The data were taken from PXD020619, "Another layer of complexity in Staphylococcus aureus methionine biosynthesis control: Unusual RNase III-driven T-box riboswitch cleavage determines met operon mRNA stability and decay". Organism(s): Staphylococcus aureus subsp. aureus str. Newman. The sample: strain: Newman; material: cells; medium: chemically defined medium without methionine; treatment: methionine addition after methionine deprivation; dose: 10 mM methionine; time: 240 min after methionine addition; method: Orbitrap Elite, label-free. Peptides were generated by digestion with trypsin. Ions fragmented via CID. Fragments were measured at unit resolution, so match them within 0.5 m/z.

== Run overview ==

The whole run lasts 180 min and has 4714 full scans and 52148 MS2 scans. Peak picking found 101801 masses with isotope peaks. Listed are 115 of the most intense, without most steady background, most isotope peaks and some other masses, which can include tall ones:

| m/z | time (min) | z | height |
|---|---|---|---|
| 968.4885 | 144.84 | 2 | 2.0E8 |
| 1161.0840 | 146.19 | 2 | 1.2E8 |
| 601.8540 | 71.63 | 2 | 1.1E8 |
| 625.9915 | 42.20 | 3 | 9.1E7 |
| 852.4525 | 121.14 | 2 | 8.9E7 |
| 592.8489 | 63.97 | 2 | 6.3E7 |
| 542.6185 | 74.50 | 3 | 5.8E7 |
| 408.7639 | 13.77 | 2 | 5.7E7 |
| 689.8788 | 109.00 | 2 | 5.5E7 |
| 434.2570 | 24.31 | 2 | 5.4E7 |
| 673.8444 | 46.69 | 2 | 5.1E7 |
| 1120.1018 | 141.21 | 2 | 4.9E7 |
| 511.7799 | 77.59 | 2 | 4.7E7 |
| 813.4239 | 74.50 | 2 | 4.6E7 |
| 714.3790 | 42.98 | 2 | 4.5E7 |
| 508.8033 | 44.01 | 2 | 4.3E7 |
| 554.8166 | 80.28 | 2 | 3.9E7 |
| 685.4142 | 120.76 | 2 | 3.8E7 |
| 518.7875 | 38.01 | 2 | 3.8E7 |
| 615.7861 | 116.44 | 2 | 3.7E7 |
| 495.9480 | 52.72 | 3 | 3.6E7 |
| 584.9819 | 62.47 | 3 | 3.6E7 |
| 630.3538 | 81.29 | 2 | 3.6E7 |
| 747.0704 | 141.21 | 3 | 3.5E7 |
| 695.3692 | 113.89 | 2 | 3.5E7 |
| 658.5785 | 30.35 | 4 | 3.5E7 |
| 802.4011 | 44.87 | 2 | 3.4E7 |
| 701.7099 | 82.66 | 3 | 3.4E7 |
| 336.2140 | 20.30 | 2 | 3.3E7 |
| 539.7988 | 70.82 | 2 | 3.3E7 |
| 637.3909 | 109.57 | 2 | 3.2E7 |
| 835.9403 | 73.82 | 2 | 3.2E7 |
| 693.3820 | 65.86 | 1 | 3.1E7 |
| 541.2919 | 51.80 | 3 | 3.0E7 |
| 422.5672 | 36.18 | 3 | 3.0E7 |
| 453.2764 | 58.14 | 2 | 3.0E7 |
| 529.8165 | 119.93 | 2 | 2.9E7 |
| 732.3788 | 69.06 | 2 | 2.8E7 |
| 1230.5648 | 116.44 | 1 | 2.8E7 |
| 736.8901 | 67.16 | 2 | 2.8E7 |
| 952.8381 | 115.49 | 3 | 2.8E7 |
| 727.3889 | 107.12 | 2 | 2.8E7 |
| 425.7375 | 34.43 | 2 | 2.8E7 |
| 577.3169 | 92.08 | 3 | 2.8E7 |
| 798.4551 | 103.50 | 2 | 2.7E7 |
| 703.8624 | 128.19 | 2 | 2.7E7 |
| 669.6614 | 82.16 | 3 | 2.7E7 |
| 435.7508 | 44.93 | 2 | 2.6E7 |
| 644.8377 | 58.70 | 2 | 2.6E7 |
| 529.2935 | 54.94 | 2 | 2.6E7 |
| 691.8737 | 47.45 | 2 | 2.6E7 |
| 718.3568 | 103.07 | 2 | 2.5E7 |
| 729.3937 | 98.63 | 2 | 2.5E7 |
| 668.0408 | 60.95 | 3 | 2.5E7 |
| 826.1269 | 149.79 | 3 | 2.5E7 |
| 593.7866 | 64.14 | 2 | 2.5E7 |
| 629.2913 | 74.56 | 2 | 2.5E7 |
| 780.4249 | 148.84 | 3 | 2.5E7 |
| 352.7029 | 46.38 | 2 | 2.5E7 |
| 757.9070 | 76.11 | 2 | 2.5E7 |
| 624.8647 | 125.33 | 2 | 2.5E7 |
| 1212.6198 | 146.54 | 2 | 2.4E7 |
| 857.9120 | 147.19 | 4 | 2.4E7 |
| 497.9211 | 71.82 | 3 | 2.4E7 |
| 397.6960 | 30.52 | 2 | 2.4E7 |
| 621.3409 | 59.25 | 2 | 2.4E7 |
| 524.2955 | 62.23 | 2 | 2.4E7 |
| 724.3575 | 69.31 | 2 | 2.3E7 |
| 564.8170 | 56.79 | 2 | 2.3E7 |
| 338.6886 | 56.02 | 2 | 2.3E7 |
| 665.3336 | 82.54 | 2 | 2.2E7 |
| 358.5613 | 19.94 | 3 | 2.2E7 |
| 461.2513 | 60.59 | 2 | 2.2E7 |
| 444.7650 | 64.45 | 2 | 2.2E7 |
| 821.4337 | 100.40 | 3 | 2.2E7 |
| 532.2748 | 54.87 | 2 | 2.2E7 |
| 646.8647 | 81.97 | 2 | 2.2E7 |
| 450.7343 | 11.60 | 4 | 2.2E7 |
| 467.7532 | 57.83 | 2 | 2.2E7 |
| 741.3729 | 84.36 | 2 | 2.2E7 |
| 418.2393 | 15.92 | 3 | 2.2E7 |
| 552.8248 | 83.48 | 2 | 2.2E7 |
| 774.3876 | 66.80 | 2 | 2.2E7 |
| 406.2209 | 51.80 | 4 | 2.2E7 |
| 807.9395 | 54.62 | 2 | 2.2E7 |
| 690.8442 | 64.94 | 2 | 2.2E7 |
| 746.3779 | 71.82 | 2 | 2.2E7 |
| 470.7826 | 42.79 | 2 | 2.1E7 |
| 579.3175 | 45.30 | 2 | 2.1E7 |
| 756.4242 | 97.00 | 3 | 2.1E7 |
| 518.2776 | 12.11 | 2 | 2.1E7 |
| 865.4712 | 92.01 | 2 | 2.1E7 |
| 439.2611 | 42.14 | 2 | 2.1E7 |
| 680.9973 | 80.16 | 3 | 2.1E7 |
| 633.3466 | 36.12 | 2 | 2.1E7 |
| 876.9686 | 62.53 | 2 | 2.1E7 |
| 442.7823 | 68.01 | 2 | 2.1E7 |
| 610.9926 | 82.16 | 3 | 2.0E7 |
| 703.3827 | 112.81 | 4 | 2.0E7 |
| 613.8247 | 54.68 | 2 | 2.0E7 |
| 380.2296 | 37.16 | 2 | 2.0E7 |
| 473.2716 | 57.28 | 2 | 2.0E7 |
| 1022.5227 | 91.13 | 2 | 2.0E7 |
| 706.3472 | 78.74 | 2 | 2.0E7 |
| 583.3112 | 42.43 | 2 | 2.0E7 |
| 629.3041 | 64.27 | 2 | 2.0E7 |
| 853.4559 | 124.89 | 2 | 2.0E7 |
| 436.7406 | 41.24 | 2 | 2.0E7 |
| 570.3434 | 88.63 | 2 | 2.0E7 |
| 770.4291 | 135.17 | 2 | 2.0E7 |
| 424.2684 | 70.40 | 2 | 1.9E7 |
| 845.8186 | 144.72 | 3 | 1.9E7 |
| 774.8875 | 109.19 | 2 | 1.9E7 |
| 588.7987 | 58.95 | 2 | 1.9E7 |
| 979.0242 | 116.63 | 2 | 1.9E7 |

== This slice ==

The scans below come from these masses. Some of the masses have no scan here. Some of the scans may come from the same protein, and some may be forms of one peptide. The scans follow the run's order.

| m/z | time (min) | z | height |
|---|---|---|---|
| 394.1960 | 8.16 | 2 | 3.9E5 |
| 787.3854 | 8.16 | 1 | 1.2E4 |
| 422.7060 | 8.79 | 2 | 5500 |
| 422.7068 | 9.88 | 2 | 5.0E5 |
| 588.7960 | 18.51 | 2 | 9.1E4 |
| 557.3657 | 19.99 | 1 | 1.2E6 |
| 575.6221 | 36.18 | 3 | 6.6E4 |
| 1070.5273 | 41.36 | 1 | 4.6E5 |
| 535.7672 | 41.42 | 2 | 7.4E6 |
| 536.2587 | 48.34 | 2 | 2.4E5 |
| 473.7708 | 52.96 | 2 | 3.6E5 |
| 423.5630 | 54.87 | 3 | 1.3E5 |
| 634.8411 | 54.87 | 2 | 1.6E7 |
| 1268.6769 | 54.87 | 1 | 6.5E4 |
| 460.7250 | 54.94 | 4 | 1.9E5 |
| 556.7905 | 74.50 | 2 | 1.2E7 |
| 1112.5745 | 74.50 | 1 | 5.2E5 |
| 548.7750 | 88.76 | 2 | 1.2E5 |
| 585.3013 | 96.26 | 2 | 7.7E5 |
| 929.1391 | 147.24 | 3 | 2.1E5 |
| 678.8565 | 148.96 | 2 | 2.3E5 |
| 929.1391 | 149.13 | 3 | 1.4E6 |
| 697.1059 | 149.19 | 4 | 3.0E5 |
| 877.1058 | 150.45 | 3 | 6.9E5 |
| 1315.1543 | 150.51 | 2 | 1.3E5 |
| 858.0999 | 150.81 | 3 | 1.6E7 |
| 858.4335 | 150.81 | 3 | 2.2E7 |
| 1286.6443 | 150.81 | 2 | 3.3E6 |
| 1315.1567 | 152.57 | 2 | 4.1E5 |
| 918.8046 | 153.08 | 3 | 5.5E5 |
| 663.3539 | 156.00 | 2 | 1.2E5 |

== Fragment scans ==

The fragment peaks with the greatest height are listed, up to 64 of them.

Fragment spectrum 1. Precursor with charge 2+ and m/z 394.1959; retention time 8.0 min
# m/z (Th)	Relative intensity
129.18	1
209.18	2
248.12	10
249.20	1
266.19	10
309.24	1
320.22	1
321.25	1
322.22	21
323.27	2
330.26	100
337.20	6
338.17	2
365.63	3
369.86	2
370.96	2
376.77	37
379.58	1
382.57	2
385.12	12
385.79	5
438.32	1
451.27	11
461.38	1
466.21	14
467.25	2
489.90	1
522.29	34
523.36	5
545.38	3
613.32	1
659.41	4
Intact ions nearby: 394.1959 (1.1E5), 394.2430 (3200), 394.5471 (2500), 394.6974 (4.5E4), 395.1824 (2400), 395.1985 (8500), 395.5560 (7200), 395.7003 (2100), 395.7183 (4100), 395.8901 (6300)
Fragment assignments:
322.22 → y2
451.27 → y3
522.29 → y4
659.41 → y5
330.26 → y5(2+)
365.63 → y6(2+)
266.19 → b3
337.20 → b4
466.21 → b5
613.32 → b6
248.12 → b3-H2O
385.12 → parent-H2O(2+)
467.25 → b5 13C
523.36 → y4 13C
Possible sequences: {"GAHAEFR": 0.99}
Protein: Bacterial non-heme ferritin (ftnA, Q99SZ3)

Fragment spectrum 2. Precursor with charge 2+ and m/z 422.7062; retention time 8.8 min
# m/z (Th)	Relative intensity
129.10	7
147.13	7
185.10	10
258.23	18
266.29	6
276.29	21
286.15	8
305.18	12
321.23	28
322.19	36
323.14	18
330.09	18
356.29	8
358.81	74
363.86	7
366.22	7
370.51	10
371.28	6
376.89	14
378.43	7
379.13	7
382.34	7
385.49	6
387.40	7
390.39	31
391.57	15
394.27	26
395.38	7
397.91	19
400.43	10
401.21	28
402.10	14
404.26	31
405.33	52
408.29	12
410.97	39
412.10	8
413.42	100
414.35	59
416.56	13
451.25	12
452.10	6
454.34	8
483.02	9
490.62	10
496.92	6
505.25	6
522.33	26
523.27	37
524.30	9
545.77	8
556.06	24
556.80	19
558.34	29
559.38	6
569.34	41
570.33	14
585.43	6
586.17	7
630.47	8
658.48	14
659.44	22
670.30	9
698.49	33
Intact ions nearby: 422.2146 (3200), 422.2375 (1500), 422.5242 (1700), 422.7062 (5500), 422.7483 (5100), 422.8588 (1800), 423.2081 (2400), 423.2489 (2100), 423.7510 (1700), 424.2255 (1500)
Fragment assignments:
322.19 → y2
451.25 → y3
522.33 → y4
358.81 → y5(2+)
129.10 → b2
323.14 → b3
394.27 → b4
523.27 → b5
670.30 → b6
366.22 → a4
305.18 → b3-H2O or y2-NH3
413.42 → parent-H2O(2+)
395.38 → b4 13C
524.30 → b5 13C
Possible sequences: {"GAH[Carbamidomethyl]AEFR": 0.45, "[Carbamidomethyl]-GAHAEFR": 0.30, "none of these": 0.25}
Protein: Bacterial non-heme ferritin (ftnA, Q99SZ3), if the peptide is right

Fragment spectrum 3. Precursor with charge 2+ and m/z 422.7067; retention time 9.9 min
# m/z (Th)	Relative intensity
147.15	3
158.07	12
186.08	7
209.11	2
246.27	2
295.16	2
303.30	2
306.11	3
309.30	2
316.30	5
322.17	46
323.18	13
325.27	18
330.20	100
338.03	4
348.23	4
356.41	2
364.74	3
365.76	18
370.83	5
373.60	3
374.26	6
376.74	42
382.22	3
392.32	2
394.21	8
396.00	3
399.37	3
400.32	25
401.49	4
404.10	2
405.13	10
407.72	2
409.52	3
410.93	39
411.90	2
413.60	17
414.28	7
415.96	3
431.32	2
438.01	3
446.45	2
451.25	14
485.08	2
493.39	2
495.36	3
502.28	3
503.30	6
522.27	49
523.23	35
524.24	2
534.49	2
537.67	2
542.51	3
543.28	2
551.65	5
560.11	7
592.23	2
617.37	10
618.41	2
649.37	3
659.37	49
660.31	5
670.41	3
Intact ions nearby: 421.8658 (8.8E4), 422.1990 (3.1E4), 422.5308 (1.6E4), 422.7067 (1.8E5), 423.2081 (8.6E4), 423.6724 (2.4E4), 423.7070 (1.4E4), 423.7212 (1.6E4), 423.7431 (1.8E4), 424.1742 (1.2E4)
Against scan 1, the neutral mass is about 57.02 Da heavier. Shared peaks include scan 1's y2, y3, y4, y5, y5(2+) and y6(2+). Shifted by that mass: scan 1's b3 to 323.18, b4 to 394.21, b6 to 670.41.
Fragment assignments:
322.17 → y2
451.25 → y3
522.27 → y4
659.37 → y5
330.20 → y5(2+)
365.76 → y6(2+)
186.08 → b2
323.18 → b3
394.21 → b4
670.41 → b6
295.16 → a3
158.07 → a2 or y1-NH3
413.60 → parent-H2O(2+)
660.31 → y5 13C
Possible sequences: {"[Carbamidomethyl]-GAHAEFR": 0.85, "none of these": 0.15}
Protein: Bacterial non-heme ferritin (ftnA, Q99SZ3)

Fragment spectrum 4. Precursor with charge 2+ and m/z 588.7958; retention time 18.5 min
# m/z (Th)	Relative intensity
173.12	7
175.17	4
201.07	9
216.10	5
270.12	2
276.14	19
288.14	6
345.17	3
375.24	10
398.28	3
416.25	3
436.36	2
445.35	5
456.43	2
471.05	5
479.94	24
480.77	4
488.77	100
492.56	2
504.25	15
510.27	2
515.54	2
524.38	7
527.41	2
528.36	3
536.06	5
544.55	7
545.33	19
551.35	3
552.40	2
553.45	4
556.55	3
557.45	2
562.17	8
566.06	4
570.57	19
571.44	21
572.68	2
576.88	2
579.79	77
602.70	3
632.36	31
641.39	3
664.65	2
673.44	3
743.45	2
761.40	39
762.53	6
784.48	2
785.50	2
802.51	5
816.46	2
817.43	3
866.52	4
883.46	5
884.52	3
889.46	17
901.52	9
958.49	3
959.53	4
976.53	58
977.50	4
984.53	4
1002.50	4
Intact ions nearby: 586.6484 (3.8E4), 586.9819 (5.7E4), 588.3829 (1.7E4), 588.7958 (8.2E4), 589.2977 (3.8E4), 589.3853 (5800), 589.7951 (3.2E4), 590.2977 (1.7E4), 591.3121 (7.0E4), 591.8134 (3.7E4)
Fragment assignments:
175.17 → y1
276.14 → y2
375.24 → y3
504.25 → y4
632.36 → y5
761.40 → y6
889.46 → y7
976.53 → y8
488.77 → y8(2+)
201.07 → b2
288.14 → b3
416.25 → b4
673.44 → b6
802.51 → b7
901.52 → b8
1002.50 → b9
743.45 → y6-H2O
958.49 → y8-H2O
959.53 → y8-NH3
479.94 → y8-H2O(2+)
270.12 → b3-H2O
398.28 → b4-H2O
883.46 → b8-H2O
984.53 → b9-H2O
173.12 → a2
545.33 → b5 or y9(2+)
579.79 → parent-H2O(2+)
762.53 → y6 13C
977.50 → y8 13C
Possible sequences: {"SLSQEQEVTR": 0.99}
Protein: Bacterial non-heme ferritin (ftnA, Q99SZ3)

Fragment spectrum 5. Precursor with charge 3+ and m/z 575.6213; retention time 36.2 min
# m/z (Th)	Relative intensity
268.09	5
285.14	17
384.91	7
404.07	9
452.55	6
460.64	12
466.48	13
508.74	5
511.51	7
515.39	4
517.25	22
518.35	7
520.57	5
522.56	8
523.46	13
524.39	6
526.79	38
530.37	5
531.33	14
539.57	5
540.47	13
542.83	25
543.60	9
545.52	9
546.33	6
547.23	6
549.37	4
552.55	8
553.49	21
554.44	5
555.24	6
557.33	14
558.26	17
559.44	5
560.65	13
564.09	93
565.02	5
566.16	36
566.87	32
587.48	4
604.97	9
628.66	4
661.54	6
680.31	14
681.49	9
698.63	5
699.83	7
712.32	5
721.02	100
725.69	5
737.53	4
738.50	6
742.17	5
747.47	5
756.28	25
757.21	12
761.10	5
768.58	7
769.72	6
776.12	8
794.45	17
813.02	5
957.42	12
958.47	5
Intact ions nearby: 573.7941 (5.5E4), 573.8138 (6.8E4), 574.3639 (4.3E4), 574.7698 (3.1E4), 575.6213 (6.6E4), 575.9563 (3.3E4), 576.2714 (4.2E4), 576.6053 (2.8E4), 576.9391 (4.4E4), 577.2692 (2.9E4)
Fragment assignments:
404.07 → y3
517.25 → y4
680.31 → y5
794.45 → y6
957.42 → y7
721.02 → y11(2+)
285.14 → b2
466.48 → b7(2+)
523.46 → b8(2+)
604.97 → b9(2+)
526.79 → y12(3+) or y8-H2O(2+)
518.35 → y4 13C
958.47 → y7 13C
Possible sequences: {"FHGQK[Carbamidomethyl]IYNYINDR": 0.70, "none of these": 0.30}
Protein: Bacterial non-heme ferritin (ftnA, Q99SZ3), if the peptide is right

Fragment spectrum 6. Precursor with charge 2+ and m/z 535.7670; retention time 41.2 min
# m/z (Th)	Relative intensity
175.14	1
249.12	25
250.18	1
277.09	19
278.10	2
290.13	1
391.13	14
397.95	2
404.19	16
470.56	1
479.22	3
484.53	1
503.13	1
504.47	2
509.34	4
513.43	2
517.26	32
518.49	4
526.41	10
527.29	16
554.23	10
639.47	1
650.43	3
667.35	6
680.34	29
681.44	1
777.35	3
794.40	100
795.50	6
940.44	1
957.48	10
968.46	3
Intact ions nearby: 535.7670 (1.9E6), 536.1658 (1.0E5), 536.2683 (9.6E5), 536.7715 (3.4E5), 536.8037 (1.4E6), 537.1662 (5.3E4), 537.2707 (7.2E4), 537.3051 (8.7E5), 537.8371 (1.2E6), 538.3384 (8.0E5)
Fragment assignments:
175.14 → y1
290.13 → y2
404.19 → y3
517.26 → y4
680.34 → y5
794.40 → y6
957.48 → y7
479.22 → y7(2+)
277.09 → b2
391.13 → b3
554.23 → b4
667.35 → b5
777.35 → y6-NH3
650.43 → b5-NH3
249.12 → a2
681.44 → y5 13C
795.50 → y6 13C
Possible sequences: {"IYNYINDR": 0.99}
Protein: Bacterial non-heme ferritin (ftnA, Q99SZ3)

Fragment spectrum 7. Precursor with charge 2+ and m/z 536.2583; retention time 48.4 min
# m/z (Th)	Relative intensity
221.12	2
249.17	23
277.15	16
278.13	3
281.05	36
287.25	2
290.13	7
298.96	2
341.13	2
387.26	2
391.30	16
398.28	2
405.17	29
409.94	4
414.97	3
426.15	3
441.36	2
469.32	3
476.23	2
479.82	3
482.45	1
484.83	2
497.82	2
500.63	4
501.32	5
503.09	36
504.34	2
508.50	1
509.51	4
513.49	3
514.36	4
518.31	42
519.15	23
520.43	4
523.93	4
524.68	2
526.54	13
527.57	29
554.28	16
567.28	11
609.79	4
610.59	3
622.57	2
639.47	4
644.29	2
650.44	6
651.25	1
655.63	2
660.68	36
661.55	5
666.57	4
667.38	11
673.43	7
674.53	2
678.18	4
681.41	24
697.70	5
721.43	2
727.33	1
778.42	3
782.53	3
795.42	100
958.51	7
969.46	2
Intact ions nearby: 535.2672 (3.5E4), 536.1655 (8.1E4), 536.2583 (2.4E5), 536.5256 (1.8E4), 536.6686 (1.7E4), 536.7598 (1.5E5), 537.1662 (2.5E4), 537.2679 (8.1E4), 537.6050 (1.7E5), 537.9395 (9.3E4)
Against scan 6, this peptide measures about 0.98 Da heavier. Recurring here: that scan's b2, b3, b4, b5 and y2.
Fragment assignments:
290.13 → y2
405.17 → y3
518.31 → y4
681.41 → y5
795.42 → y6
958.51 → y7
479.82 → y7(2+)
277.15 → b2
391.30 → b3
554.28 → b4
667.38 → b5
782.53 → b6
501.32 → y4-NH3
778.42 → y6-NH3
650.44 → b5-NH3
249.17 → a2
527.57 → parent-H2O(2+)
651.25 → b5-NH3 13C
Possible sequences: {"IYNYIN[Deamidated]DR": 0.99}
Protein: Bacterial non-heme ferritin (ftnA, Q99SZ3)

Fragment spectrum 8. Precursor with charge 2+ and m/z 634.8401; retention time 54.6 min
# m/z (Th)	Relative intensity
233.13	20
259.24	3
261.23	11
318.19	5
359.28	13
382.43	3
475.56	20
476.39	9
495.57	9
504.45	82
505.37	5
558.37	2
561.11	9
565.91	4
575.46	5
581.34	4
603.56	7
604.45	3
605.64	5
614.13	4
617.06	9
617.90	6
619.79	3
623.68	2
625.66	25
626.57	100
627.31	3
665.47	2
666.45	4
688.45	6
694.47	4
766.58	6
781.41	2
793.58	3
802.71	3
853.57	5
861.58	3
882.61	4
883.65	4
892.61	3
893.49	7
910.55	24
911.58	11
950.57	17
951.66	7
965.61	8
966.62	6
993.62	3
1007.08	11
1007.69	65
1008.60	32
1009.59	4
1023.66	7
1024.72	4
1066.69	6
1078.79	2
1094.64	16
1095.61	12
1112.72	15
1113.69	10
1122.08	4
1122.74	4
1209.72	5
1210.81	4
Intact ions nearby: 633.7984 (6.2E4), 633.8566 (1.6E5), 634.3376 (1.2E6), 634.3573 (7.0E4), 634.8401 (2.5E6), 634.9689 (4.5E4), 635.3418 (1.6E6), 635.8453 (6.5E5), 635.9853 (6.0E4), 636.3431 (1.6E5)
Fragment assignments:
359.28 → y3
575.46 → y5
688.45 → y6
965.61 → y8
1112.72 → y9
581.34 → b4
694.47 → b5
781.41 → b6
910.55 → b7
1023.66 → b8
1094.64 → b9
558.37 → y5-NH3
892.61 → b7-H2O
893.49 → b7-NH3
666.45 → a5
1066.69 → a9
911.58 → b7 13C
966.62 → y8 13C
1024.72 → b8 13C
1113.69 → y9 13C
Possible sequences: {"RFYNLSEIAR": 0.99}
Protein: Bacterial non-heme ferritin (ftnA, Q99SZ3)

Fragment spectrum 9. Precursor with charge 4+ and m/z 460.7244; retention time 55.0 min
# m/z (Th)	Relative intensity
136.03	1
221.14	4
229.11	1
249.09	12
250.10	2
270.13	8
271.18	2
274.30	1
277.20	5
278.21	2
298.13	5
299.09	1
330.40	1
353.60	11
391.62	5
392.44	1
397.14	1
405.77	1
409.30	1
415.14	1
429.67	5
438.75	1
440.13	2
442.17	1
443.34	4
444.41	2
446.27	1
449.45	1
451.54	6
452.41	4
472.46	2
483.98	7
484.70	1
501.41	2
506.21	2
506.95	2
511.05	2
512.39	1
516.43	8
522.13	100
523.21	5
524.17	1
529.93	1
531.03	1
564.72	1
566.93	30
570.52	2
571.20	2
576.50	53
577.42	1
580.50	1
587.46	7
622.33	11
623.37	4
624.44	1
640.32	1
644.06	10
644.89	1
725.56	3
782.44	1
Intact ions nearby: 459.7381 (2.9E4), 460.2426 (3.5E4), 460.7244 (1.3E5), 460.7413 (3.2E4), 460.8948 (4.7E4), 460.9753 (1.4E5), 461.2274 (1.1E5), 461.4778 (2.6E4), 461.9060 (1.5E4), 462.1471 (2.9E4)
Fragment assignments:
451.54 → y3
353.60 → y9(3+)
587.46 → y10(2+)
644.06 → y11(2+)
725.56 → y12(2+)
576.50 → y14(3+)
277.20 → b2
249.09 → a2
522.13 → y13(3+) or y4
Possible sequences: {"IYNYIN[Deamidated]DRGAHAEFR": 0.60, "IYN[Deamidated]YINDRGAHAEFR": 0.05, "none of these": 0.35}
Protein: Bacterial non-heme ferritin (ftnA, Q99SZ3), if the peptide is right

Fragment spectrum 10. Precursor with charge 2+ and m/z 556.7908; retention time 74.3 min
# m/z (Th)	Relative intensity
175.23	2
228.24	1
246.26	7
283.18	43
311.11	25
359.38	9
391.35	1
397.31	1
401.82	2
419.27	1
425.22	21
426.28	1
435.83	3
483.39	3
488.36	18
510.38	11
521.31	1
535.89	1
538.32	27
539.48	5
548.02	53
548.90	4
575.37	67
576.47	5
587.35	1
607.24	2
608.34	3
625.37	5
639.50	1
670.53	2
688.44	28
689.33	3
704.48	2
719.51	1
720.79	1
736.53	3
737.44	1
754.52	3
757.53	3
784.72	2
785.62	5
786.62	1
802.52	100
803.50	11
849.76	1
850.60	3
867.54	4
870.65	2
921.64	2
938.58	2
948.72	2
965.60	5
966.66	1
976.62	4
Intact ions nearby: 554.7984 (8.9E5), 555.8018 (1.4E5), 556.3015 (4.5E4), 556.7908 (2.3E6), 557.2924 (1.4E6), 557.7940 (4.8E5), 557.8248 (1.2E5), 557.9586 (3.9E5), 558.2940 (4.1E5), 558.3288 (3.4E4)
Relative to scan 8, this peptide measures about 156.10 Da lighter. Shared peaks include that scan's y3, y5, y6 and y8. Moved by the same mass: that scan's b4 to 425.22 (b3 here), b5 to 538.32 (b4 here), b6 to 625.37 (b5 here), b7 to 754.52 (b6 here), b8 to 867.54 (b7 here).
Fragment assignments:
175.23 → y1
246.26 → y2
359.38 → y3
488.36 → y4
575.37 → y5
688.44 → y6
802.52 → y7
965.60 → y8
483.39 → y8(2+)
311.11 → b2
425.22 → b3
538.32 → b4
625.37 → b5
754.52 → b6
867.54 → b7
938.58 → b8
785.62 → y7-NH3
607.24 → b5-H2O
608.34 → b5-NH3
736.53 → b6-H2O
850.60 → b7-NH3
283.18 → a2
510.38 → a4
548.02 → parent-H2O(2+)
426.28 → b3 13C
539.48 → b4 13C
576.47 → y5 13C
689.33 → y6 13C
786.62 → y7-NH3 13C
803.50 → y7 13C
966.66 → y8 13C
Possible sequences: {"FYNLSEIAR": 0.99}
Protein: Bacterial non-heme ferritin (ftnA, Q99SZ3)

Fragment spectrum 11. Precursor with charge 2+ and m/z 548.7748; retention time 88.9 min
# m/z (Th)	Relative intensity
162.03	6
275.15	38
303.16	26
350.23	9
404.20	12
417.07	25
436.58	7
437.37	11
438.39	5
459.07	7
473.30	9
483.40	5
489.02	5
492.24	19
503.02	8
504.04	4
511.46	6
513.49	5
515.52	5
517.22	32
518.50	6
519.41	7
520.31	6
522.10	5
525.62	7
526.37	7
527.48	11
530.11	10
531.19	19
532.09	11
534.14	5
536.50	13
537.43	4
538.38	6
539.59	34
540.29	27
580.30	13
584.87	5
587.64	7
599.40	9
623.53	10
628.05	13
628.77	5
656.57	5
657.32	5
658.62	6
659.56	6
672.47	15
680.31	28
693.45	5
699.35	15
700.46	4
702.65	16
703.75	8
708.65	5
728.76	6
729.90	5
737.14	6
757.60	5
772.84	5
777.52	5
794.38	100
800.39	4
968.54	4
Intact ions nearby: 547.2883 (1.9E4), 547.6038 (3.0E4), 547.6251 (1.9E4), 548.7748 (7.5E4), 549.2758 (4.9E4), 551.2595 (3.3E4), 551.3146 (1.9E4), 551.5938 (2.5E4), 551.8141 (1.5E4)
Relative to scan 6, this peptide measures about 26.02 Da heavier. Recurring here: that scan's y3, y4, y5 and y6. Moved by the same mass: that scan's b2 to 303.16, b3 to 417.07, b4 to 580.30, b5 to 693.45.
Fragment assignments:
404.20 → y3
517.22 → y4
680.31 → y5
794.38 → y6
303.16 → b2
417.07 → b3
580.30 → b4
693.45 → b5
275.15 → a2
539.59 → parent-H2O(2+)
Possible sequences: {"[Delta:H(2)C(2)]-IYNYINDR": 0.75, "none of these": 0.25}
Protein: Bacterial non-heme ferritin (ftnA, Q99SZ3), if the peptide is right

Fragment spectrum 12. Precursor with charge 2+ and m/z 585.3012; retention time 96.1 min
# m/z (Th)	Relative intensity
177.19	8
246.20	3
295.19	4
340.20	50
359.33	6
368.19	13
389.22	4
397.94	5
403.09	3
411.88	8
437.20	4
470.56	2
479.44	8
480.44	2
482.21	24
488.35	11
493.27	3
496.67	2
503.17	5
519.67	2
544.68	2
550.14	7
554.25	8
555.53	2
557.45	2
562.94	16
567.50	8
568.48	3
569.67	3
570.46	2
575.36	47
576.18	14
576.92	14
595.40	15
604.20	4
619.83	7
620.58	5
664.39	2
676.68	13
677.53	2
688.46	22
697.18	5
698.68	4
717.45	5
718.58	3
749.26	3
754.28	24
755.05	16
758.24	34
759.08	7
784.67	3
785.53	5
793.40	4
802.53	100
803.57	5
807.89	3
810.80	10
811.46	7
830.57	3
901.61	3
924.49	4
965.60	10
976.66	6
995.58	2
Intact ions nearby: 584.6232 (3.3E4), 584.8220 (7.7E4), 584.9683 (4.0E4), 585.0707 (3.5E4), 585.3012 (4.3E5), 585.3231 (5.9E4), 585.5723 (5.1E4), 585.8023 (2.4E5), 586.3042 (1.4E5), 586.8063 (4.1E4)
Against scan 10, the neutral mass is about 57.02 Da heavier. Shared peaks include scan 10's y2, y3, y4, y5, y6, y7 and y8. Moved by the same mass: scan 10's b2 to 368.19, b3 to 482.21, b4 to 595.40, b6 to 811.46, b7 to 924.49.
Fragment assignments:
246.20 → y2
359.33 → y3
488.35 → y4
575.36 → y5
688.46 → y6
802.53 → y7
965.60 → y8
368.19 → b2
482.21 → b3
595.40 → b4
811.46 → b6
924.49 → b7
995.58 → b8
557.45 → y5-H2O
785.53 → y7-NH3
664.39 → b5-H2O
793.40 → b6-H2O
177.19 → a1
340.20 → a2
576.18 → y5 13C
803.57 → y7 13C
Possible sequences: {"[Carbamidomethyl]-FYNLSEIAR": 0.85, "none of these": 0.15}
Protein: Bacterial non-heme ferritin (ftnA, Q99SZ3)

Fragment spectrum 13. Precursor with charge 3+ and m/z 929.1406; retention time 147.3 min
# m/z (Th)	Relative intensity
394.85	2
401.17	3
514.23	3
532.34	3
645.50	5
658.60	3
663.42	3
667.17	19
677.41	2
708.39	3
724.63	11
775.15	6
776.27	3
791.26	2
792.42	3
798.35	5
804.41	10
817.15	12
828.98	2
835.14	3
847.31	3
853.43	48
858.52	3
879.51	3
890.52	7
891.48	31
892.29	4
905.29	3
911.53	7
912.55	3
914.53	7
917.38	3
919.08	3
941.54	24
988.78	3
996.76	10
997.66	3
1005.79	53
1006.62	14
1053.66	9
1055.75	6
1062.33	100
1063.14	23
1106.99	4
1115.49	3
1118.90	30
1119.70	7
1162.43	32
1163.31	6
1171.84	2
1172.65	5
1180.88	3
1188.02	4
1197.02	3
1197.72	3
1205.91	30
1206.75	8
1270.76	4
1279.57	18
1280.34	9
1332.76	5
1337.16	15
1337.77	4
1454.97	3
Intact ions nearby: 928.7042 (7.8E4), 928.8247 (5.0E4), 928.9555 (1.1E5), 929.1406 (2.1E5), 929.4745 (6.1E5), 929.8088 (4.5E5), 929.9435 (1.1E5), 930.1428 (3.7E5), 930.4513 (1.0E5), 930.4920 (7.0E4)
Fragment assignments:
394.85 → y6(2+)
917.38 → y7
1332.76 → y11
667.17 → y11(2+)
724.63 → y12(2+)
817.15 → y13(2+)
890.52 → y14(2+)
1005.79 → y16(2+)
1062.33 → y17(2+)
1162.43 → y19(2+)
1205.91 → y20(2+)
804.41 → y20(3+)
1279.57 → y21(2+)
853.43 → y21(3+)
891.48 → y22(3+)
663.42 → b6
996.76 → y16-H2O(2+)
1118.90 → y18(2+) or b19-H2O(2+)
Possible sequences: {"IDFSSILETFK[Carbamidomethyl]DSLSQEQEVTRR": 0.65, "IDFSSILETFKD[Carbamidomethyl]SLSQEQEVTRR": 0.10, "none of these": 0.25}
Protein: Bacterial non-heme ferritin (ftnA, Q99SZ3), if the peptide is right

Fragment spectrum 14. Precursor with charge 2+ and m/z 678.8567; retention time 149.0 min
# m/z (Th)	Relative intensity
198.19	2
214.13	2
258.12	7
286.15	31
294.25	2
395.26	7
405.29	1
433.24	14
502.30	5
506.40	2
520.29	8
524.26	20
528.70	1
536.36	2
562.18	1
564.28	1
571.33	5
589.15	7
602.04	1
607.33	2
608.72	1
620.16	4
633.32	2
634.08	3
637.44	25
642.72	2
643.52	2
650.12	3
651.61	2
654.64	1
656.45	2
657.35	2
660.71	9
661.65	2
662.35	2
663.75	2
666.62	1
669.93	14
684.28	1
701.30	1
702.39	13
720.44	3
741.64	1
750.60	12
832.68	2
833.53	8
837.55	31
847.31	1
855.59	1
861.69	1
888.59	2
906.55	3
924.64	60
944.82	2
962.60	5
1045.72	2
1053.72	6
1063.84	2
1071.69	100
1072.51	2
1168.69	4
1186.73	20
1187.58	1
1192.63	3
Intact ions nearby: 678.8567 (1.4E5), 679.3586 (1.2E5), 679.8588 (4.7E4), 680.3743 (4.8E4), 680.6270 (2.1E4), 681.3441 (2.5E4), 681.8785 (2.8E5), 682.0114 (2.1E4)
Fragment assignments:
294.25 → y2
395.26 → y3
524.26 → y4
637.44 → y5
750.60 → y6
837.55 → y7
924.64 → y8
1071.69 → y9
536.36 → y9(2+)
1186.73 → y10
286.15 → b2
433.24 → b3
520.29 → b4
607.33 → b5
720.44 → b6
833.53 → b7
962.60 → b8
906.55 → y8-H2O
1053.72 → y9-H2O
1168.69 → y10-H2O
502.30 → b4-H2O
702.39 → b6-H2O
1045.72 → b9-H2O
1192.63 → b10-H2O
258.12 → a2
669.93 → parent-H2O(2+)
1072.51 → y9 13C
1187.58 → y10 13C
Possible sequences: {"[Carbamidomethyl]-IDFSSILETFK": 0.85, "none of these": 0.15}
Protein: Bacterial non-heme ferritin (ftnA, Q99SZ3)

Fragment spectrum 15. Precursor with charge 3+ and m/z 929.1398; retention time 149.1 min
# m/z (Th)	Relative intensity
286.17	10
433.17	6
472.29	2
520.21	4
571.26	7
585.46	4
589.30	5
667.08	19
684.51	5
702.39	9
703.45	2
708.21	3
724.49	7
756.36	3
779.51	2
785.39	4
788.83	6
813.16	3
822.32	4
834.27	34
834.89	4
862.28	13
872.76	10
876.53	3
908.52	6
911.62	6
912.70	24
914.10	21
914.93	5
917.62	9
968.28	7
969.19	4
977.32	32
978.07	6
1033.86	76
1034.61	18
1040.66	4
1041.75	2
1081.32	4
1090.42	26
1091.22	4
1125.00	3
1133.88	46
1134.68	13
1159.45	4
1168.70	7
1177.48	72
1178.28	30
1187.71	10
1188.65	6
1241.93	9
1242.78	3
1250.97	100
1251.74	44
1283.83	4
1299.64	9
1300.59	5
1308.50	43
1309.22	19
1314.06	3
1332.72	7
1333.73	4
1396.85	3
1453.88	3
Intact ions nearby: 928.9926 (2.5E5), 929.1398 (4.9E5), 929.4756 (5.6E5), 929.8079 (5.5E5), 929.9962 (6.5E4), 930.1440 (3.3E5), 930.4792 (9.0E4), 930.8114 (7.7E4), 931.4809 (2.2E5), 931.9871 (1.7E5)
Against scan 14, the neutral mass is about 1428.70 Da heavier. Shared peaks include scan 14's b2, b3 and b4. Shifted by that mass, divided by the ion's charge: scan 14's y9(2+) to 1250.97 (y21(2+) here).
Fragment assignments:
917.62 → y7
1332.72 → y11
667.08 → y11(2+)
724.49 → y12(2+)
912.70 → y15(2+)
977.32 → y16(2+)
1033.86 → y17(2+)
1090.42 → y18(2+)
1133.88 → y19(2+)
1250.97 → y21(2+)
834.27 → y21(3+)
1308.50 → y22(2+)
872.76 → y22(3+)
286.17 → b2
433.17 → b3
520.21 → b4
1453.88 → b12
1241.93 → y21-H2O(2+)
589.30 → b5-H2O
702.39 → b6-H2O
862.28 → y14(2+) or b15-H2O(2+)
1177.48 → b20(2+) or y20(2+)
1299.64 → y22-NH3(2+) or y22-H2O(2+)
703.45 → b6-H2O 13C
1333.73 → y11 13C
Possible sequences: {"[Carbamidomethyl]-IDFSSILETFKDSLSQEQEVTRR": 0.85, "none of these": 0.15}
Protein: Bacterial non-heme ferritin (ftnA, Q99SZ3)

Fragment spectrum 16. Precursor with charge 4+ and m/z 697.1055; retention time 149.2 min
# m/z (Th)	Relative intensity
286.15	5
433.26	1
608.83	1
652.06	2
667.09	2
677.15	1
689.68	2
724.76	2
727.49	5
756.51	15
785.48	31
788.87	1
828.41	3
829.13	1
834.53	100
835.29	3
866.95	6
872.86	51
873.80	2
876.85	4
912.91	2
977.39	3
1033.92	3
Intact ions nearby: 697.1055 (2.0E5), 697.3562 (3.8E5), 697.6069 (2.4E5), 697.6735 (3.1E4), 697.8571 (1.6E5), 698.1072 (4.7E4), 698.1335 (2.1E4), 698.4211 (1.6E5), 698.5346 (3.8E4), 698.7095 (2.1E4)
Fragment assignments:
912.91 → y15(2+)
977.39 → y16(2+)
1033.92 → y17(2+)
689.68 → y17(3+)
756.51 → y19(3+)
785.48 → y20(3+)
834.53 → y21(3+)
872.86 → y22(3+)
286.15 → b2
433.26 → b3
Possible sequences: {"[Carbamidomethyl]-IDFSSILETFKDSLSQEQEVTRR": 0.25, "ID[Carbamidomethyl]FSSILETFKDSLSQEQEVTRR": 0.10, "none of these": 0.65}
Protein: Bacterial non-heme ferritin (ftnA, Q99SZ3), if the peptide is right

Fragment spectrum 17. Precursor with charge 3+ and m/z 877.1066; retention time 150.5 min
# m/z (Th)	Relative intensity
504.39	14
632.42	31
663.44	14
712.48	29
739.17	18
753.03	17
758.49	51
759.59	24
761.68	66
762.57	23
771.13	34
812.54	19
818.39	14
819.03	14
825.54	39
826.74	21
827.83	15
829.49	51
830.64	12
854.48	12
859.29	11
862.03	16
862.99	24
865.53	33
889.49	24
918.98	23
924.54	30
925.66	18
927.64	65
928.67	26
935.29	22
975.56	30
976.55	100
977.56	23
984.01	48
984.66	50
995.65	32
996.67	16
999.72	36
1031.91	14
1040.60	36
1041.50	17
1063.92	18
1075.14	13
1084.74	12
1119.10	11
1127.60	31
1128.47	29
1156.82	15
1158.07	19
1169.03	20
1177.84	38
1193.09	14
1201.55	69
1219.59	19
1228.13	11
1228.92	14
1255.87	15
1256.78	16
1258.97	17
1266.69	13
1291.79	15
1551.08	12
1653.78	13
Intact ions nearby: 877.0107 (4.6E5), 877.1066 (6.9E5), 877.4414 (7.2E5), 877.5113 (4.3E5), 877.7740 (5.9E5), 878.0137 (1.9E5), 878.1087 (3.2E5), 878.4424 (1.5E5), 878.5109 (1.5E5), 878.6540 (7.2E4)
Against scan 4, this peptide measures about 1452.72 Da heavier. Shared peaks include scan 4's y4, y5, y6, y7 and y8. Shifted by that mass: that scan's b2 to 1653.78 (b14 here).
Fragment assignments:
504.39 → y4
632.42 → y5
761.68 → y6
889.49 → y7
976.55 → y8
1291.79 → y11
739.17 → y12(2+)
812.54 → y13(2+)
862.99 → y14(2+)
927.64 → y15(2+)
984.01 → y16(2+)
1040.60 → y17(2+)
1127.60 → y19(2+)
1201.55 → y20(2+)
1258.97 → y21(2+)
663.44 → b6
771.13 → b13(2+)
1653.78 → b14
935.29 → b16(2+)
999.72 → b17(2+)
1063.92 → b18(2+)
1177.84 → b20(2+)
1228.13 → b21(2+)
758.49 → b7-H2O
862.03 → b15-H2O(2+)
759.59 → b7-H2O 13C
762.57 → y6 13C
977.56 → y8 13C
Possible sequences: {"IDFSSILETFK[Carbamidomethyl]DSLSQEQEVTR": 0.75, "IDFSSILETFKD[Carbamidomethyl]SLSQEQEVTR": 0.10, "none of these": 0.15}
Protein: Bacterial non-heme ferritin (ftnA, Q99SZ3)

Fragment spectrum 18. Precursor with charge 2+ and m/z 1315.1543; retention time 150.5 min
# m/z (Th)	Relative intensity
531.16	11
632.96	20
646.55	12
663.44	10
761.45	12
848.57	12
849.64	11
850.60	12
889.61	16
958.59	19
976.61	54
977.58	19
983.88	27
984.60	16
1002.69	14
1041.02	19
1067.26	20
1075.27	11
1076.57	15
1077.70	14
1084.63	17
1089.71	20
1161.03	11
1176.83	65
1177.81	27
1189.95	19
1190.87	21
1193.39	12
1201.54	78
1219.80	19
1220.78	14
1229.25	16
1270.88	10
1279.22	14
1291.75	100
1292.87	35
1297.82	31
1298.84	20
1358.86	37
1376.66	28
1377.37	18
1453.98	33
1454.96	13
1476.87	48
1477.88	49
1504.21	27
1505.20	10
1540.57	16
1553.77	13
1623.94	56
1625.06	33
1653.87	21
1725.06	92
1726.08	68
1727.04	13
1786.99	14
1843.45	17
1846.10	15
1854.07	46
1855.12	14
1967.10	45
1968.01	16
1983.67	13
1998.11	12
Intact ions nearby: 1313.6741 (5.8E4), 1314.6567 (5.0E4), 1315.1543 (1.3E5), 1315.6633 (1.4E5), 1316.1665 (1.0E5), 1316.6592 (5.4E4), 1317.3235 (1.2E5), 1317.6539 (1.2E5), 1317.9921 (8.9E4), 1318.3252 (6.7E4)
Compared with scan 15, the neutral mass is about 156.10 Da lighter. Recurring here: that scan's b12. Shifted by that mass, divided by the ion's charge: scan 15's y7 to 761.45 (y6 here), y11 to 1176.83 (y10 here), y12(2+) to 646.55 (y11(2+) here).
Fragment assignments:
761.45 → y6
889.61 → y7
976.61 → y8
1089.71 → y9
1176.83 → y10
1291.75 → y11
646.55 → y11(2+)
1476.87 → y12
1623.94 → y13
1725.06 → y14
1854.07 → y15
1967.10 → y16
1201.54 → y20(2+)
663.44 → b6
1453.98 → b12
1653.87 → b14
1998.11 → b17
958.59 → y8-H2O
977.58 → y8 13C
1177.81 → y10 13C
1292.87 → y11 13C
1454.96 → b12 13C
1477.88 → y12 13C
1625.06 → y13 13C
1726.08 → y14 13C
1855.12 → y15 13C
1968.01 → y16 13C
Possible sequences: {"IDFSSILETFK[Carbamidomethyl]DSLSQEQEVTR": 0.70, "none of these": 0.30}
Protein: Bacterial non-heme ferritin (ftnA, Q99SZ3), if the peptide is right

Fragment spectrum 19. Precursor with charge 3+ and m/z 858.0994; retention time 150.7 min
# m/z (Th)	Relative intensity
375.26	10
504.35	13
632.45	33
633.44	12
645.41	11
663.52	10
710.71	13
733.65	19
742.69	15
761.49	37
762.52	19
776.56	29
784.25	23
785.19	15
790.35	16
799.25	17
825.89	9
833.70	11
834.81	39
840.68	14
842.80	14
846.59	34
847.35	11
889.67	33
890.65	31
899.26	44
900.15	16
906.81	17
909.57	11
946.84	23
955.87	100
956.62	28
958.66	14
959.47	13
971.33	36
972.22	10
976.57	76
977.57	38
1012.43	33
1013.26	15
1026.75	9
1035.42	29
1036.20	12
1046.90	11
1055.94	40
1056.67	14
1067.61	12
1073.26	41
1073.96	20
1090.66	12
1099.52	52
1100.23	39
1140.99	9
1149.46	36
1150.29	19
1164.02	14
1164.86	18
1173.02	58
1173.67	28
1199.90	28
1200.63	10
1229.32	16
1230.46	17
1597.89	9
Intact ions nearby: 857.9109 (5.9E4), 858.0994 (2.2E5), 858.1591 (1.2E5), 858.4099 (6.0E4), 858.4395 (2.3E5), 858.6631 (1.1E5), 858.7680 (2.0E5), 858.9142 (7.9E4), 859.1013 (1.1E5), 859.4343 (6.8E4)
Relative to scan 4, this peptide measures about 1395.70 Da heavier. The peaks in common include that scan's y3, y4, y5, y6, y7 and y8.
Fragment assignments:
375.26 → y3
504.35 → y4
632.45 → y5
761.49 → y6
889.67 → y7
976.57 → y8
710.71 → y12(2+)
784.25 → y13(2+)
834.81 → y14(2+)
899.26 → y15(2+)
955.87 → y16(2+)
1012.43 → y17(2+)
1055.94 → y18(2+)
1173.02 → y20(2+)
1230.46 → y21(2+)
663.52 → b6
776.56 → b7
742.69 → b13(2+)
799.25 → b14(2+)
842.80 → b15(2+)
906.81 → b16(2+)
971.33 → b17(2+)
1035.42 → b18(2+)
1149.46 → b20(2+)
1199.90 → b21(2+)
645.41 → b6-H2O
833.70 → b15-H2O(2+)
1099.52 → b19(2+) or y19(2+)
633.44 → y5 13C
762.52 → y6 13C
977.57 → y8 13C
Possible sequences: {"IDFSSILETFKDSLSQEQEVTR": 0.99}
Protein: Bacterial non-heme ferritin (ftnA, Q99SZ3)

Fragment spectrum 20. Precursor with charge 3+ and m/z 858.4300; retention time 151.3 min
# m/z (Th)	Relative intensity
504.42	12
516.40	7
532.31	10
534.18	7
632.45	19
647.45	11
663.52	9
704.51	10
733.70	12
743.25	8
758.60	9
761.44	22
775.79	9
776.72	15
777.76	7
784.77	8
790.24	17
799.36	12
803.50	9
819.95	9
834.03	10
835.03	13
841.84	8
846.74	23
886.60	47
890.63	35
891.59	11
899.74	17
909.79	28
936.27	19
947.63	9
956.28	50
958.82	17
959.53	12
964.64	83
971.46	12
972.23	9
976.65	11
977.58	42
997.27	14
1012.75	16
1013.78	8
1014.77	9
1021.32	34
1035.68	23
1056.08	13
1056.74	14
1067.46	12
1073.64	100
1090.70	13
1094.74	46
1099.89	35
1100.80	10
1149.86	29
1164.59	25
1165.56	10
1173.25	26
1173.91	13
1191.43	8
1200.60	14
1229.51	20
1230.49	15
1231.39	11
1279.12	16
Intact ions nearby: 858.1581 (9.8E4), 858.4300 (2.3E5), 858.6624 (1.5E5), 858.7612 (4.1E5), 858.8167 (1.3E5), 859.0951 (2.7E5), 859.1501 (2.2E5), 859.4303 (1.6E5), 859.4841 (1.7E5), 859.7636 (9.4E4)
Compared with scan 19, the neutral mass is about 0.99 Da heavier. Shared peaks include that scan's y5, y6, y14(2+), y15(2+), y16(2+), y17(2+), y18(2+) and y20(2+).
Fragment assignments:
504.42 → y4
632.45 → y5
761.44 → y6
890.63 → y7
977.58 → y8
1090.70 → y9
784.77 → y13(2+)
835.03 → y14(2+)
899.74 → y15(2+)
956.28 → y16(2+)
1012.75 → y17(2+)
1056.08 → y18(2+)
1099.89 → y19(2+)
1173.25 → y20(2+)
663.52 → b6
799.36 → b14(2+)
1035.68 → b18(2+)
1149.86 → b20(2+)
959.53 → y8-H2O
1073.64 → y9-NH3
532.31 → b5-H2O
758.60 → b7-H2O
1191.43 → b21-H2O(2+)
733.70 → b13-H2O(2+) or y19(3+)
891.59 → y7 13C
Possible sequences: {"IDFSSILETFKDSLSQ[Deamidated]EQEVTR": 0.98}
Protein: Bacterial non-heme ferritin (ftnA, Q99SZ3)

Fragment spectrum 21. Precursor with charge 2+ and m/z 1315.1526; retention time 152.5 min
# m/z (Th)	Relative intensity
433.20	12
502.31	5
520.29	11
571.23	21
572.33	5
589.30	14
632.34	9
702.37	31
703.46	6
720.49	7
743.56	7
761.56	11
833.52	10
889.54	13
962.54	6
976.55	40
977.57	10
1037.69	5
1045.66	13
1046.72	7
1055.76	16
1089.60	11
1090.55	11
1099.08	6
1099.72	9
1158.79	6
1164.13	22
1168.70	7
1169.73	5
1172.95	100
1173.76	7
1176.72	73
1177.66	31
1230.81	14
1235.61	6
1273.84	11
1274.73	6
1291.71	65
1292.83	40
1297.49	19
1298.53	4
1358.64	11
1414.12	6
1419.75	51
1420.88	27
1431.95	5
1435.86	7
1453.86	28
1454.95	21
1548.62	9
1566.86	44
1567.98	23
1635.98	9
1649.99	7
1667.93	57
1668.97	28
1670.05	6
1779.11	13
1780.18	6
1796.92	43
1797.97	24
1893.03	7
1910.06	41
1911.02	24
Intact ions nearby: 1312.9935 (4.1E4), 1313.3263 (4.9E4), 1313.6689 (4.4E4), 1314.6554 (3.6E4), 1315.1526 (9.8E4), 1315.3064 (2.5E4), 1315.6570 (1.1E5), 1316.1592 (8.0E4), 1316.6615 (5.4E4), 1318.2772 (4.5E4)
Compared with scan 19, this peptide measures about 57.01 Da heavier. Shared peaks include scan 19's y5, y6, y7, y8, y18(2+) and y20(2+). Shifted by that mass: that scan's b6 to 720.49, b7 to 833.52.
Fragment assignments:
632.34 → y5
761.56 → y6
889.54 → y7
976.55 → y8
1089.60 → y9
1176.72 → y10
1291.71 → y11
1419.75 → y12
1566.86 → y13
1667.93 → y14
1796.92 → y15
1910.06 → y16
1055.76 → y18(2+)
1099.08 → y19(2+)
1172.95 → y20(2+)
433.20 → b3
520.29 → b4
720.49 → b6
833.52 → b7
962.54 → b8
1453.86 → b12
743.56 → y6-H2O
1158.79 → y10-H2O
1649.99 → y14-H2O
1893.03 → y16-NH3
502.31 → b4-H2O
589.30 → b5-H2O
702.37 → b6-H2O
1045.66 → b9-H2O
1435.86 → b12-H2O
1635.98 → b14-H2O
1168.70 → b20-H2O(2+)
977.57 → y8 13C
1046.72 → b9-H2O 13C
1177.66 → y10 13C
1292.83 → y11 13C
1420.88 → y12 13C
1454.95 → b12 13C
1567.98 → y13 13C
1668.97 → y14 13C
1797.97 → y15 13C
1911.02 → y16 13C
Possible sequences: {"[Carbamidomethyl]-IDFSSILETFKDSLSQEQEVTR": 0.60, "ID[Carbamidomethyl]FSSILETFKDSLSQEQEVTR": 0.10, "none of these": 0.30}
Protein: Bacterial non-heme ferritin (ftnA, Q99SZ3), if the peptide is right

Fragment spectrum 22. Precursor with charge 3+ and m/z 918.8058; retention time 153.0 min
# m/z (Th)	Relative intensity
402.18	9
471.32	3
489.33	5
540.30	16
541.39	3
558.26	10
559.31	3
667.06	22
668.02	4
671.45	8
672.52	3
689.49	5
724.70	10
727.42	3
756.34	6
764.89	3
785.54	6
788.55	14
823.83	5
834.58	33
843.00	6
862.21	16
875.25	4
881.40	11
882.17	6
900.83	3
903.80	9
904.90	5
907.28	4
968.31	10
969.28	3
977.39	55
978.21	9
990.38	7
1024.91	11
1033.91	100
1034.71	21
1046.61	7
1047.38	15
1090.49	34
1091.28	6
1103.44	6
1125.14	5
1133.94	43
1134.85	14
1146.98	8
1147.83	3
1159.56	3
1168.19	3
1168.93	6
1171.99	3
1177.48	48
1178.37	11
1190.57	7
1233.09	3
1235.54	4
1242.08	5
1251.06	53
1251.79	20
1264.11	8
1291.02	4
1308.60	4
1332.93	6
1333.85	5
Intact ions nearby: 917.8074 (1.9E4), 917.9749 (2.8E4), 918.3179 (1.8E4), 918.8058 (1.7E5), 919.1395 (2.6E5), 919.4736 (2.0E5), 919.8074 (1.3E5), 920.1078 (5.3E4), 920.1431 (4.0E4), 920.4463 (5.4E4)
Relative to scan 15, the neutral mass is about 31.00 Da lighter. The peaks in common include scan 15's y11(2+), y12(2+), y16(2+), y17(2+), y18(2+), y19(2+), y21(2+) and y21(3+). Moved by the same mass: scan 15's b3 to 402.18, b4 to 489.33.
Fragment assignments:
667.06 → y11(2+)
724.70 → y12(2+)
862.21 → y14(2+)
977.39 → y16(2+)
1033.91 → y17(2+)
1090.49 → y18(2+)
1133.94 → y19(2+)
1177.48 → y20(2+)
1251.06 → y21(2+)
834.58 → y21(3+)
402.18 → b3
489.33 → b4
471.32 → b4-H2O
558.26 → b5-H2O
788.55 → y6 or y13(2+)
559.31 → b5-H2O 13C
Possible sequences: {"[Delta:H(2)C(2)]-IDFSSILETFKDSLSQEQEVTRR": 0.85, "none of these": 0.15}
Protein: Bacterial non-heme ferritin (ftnA, Q99SZ3)

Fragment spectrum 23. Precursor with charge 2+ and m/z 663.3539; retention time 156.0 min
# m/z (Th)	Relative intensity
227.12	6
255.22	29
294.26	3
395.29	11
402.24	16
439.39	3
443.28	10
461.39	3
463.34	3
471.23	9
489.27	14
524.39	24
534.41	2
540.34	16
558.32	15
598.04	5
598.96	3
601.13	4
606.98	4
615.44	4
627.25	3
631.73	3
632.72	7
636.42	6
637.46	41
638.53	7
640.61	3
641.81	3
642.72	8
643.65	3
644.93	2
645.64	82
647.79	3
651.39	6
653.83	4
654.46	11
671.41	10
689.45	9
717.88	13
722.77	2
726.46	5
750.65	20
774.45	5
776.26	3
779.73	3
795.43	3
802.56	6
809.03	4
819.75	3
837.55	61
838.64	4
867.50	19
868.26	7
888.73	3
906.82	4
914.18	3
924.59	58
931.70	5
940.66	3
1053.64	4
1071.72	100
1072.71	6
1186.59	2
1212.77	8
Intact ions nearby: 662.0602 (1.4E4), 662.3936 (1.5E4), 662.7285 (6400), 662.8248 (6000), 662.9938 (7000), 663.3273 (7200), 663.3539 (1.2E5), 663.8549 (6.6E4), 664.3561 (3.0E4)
Compared with scan 14, this peptide measures about 31.01 Da lighter. The peaks in common include that scan's y3, y4, y5, y6, y7, y8, y9 and y10. Moved by the same mass: that scan's b2 to 255.22, b3 to 402.24, b4 to 489.27, b6 to 689.45, b7 to 802.56.
Fragment assignments:
294.26 → y2
395.29 → y3
524.39 → y4
637.46 → y5
750.65 → y6
837.55 → y7
924.59 → y8
1071.72 → y9
1186.59 → y10
255.22 → b2
402.24 → b3
489.27 → b4
689.45 → b6
802.56 → b7
931.70 → b8
1053.64 → y9-H2O
471.23 → b4-H2O
558.32 → b5-H2O
671.41 → b6-H2O
461.39 → a4
654.46 → parent-H2O(2+)
638.53 → y5 13C
838.64 → y7 13C
1072.71 → y9 13C
Possible sequences: {"[Delta:H(2)C(2)]-IDFSSILETFK": 0.85, "none of these": 0.15}
Protein: Bacterial non-heme ferritin (ftnA, Q99SZ3)

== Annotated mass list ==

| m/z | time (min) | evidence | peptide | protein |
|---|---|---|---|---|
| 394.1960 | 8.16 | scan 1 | GAHAEFR | ftnA |
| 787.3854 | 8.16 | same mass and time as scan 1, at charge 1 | GAHAEFR | ftnA |
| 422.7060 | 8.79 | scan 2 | GAH[Carbamidomethyl]AEFR (only a guess) | ftnA, if the peptide is right |
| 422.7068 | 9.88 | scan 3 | [Carbamidomethyl]-GAHAEFR | ftnA |
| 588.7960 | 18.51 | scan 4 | SLSQEQEVTR | ftnA |
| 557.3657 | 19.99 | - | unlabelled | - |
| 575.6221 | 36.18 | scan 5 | FHGQK[Carbamidomethyl]IYNYINDR (uncertain) | ftnA, if the peptide is right |
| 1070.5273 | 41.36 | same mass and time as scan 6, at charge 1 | IYNYINDR | ftnA |
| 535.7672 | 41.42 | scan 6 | IYNYINDR | ftnA |
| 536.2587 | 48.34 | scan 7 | IYNYIN[Deamidated]DR | ftnA |
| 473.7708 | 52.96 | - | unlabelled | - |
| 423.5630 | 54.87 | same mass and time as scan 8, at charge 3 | RFYNLSEIAR | ftnA |
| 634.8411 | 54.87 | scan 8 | RFYNLSEIAR | ftnA |
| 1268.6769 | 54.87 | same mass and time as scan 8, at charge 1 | RFYNLSEIAR | ftnA |
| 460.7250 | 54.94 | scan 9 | IYNYIN[Deamidated]DRGAHAEFR (uncertain) | ftnA, if the peptide is right |
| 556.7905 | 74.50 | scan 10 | FYNLSEIAR | ftnA |
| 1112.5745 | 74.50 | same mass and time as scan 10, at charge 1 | FYNLSEIAR | ftnA |
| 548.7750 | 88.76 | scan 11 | [Delta:H(2)C(2)]-IYNYINDR (uncertain) | ftnA, if the peptide is right |
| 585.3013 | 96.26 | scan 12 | [Carbamidomethyl]-FYNLSEIAR | ftnA |
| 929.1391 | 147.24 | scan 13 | IDFSSILETFK[Carbamidomethyl]DSLSQEQEVTRR (uncertain) | ftnA, if the peptide is right |
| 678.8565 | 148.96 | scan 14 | [Carbamidomethyl]-IDFSSILETFK | ftnA |
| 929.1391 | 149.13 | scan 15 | [Carbamidomethyl]-IDFSSILETFKDSLSQEQEVTRR | ftnA |
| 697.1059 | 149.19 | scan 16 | [Carbamidomethyl]-IDFSSILETFKDSLSQEQEVTRR (only a guess) | ftnA, if the peptide is right |
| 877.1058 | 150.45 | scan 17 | IDFSSILETFK[Carbamidomethyl]DSLSQEQEVTR (site uncertain) | ftnA |
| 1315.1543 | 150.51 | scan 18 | IDFSSILETFK[Carbamidomethyl]DSLSQEQEVTR (uncertain) | ftnA, if the peptide is right |
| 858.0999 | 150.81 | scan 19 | IDFSSILETFKDSLSQEQEVTR | ftnA |
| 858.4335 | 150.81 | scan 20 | IDFSSILETFKDSLSQ[Deamidated]EQEVTR | ftnA |
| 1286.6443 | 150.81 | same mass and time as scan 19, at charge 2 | IDFSSILETFKDSLSQEQEVTR | ftnA |
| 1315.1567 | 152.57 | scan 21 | [Carbamidomethyl]-IDFSSILETFKDSLSQEQEVTR (uncertain) | ftnA, if the peptide is right |
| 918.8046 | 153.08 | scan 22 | [Delta:H(2)C(2)]-IDFSSILETFKDSLSQEQEVTRR | ftnA |
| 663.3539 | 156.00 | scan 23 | [Delta:H(2)C(2)]-IDFSSILETFK | ftnA |

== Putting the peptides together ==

- Scans 1, 3, 4, 6, 7, 8, 10, 12, 14, 15, 17, 19, 20, 22 and 23: 8 peptides of Bacterial non-heme ferritin (ftnA, Q99SZ3). These scans cover residues 57-71 and 78-109 of its 166 residues. Scans 2, 5, 9, 11, 13, 16, 18 and 21 may belong here too.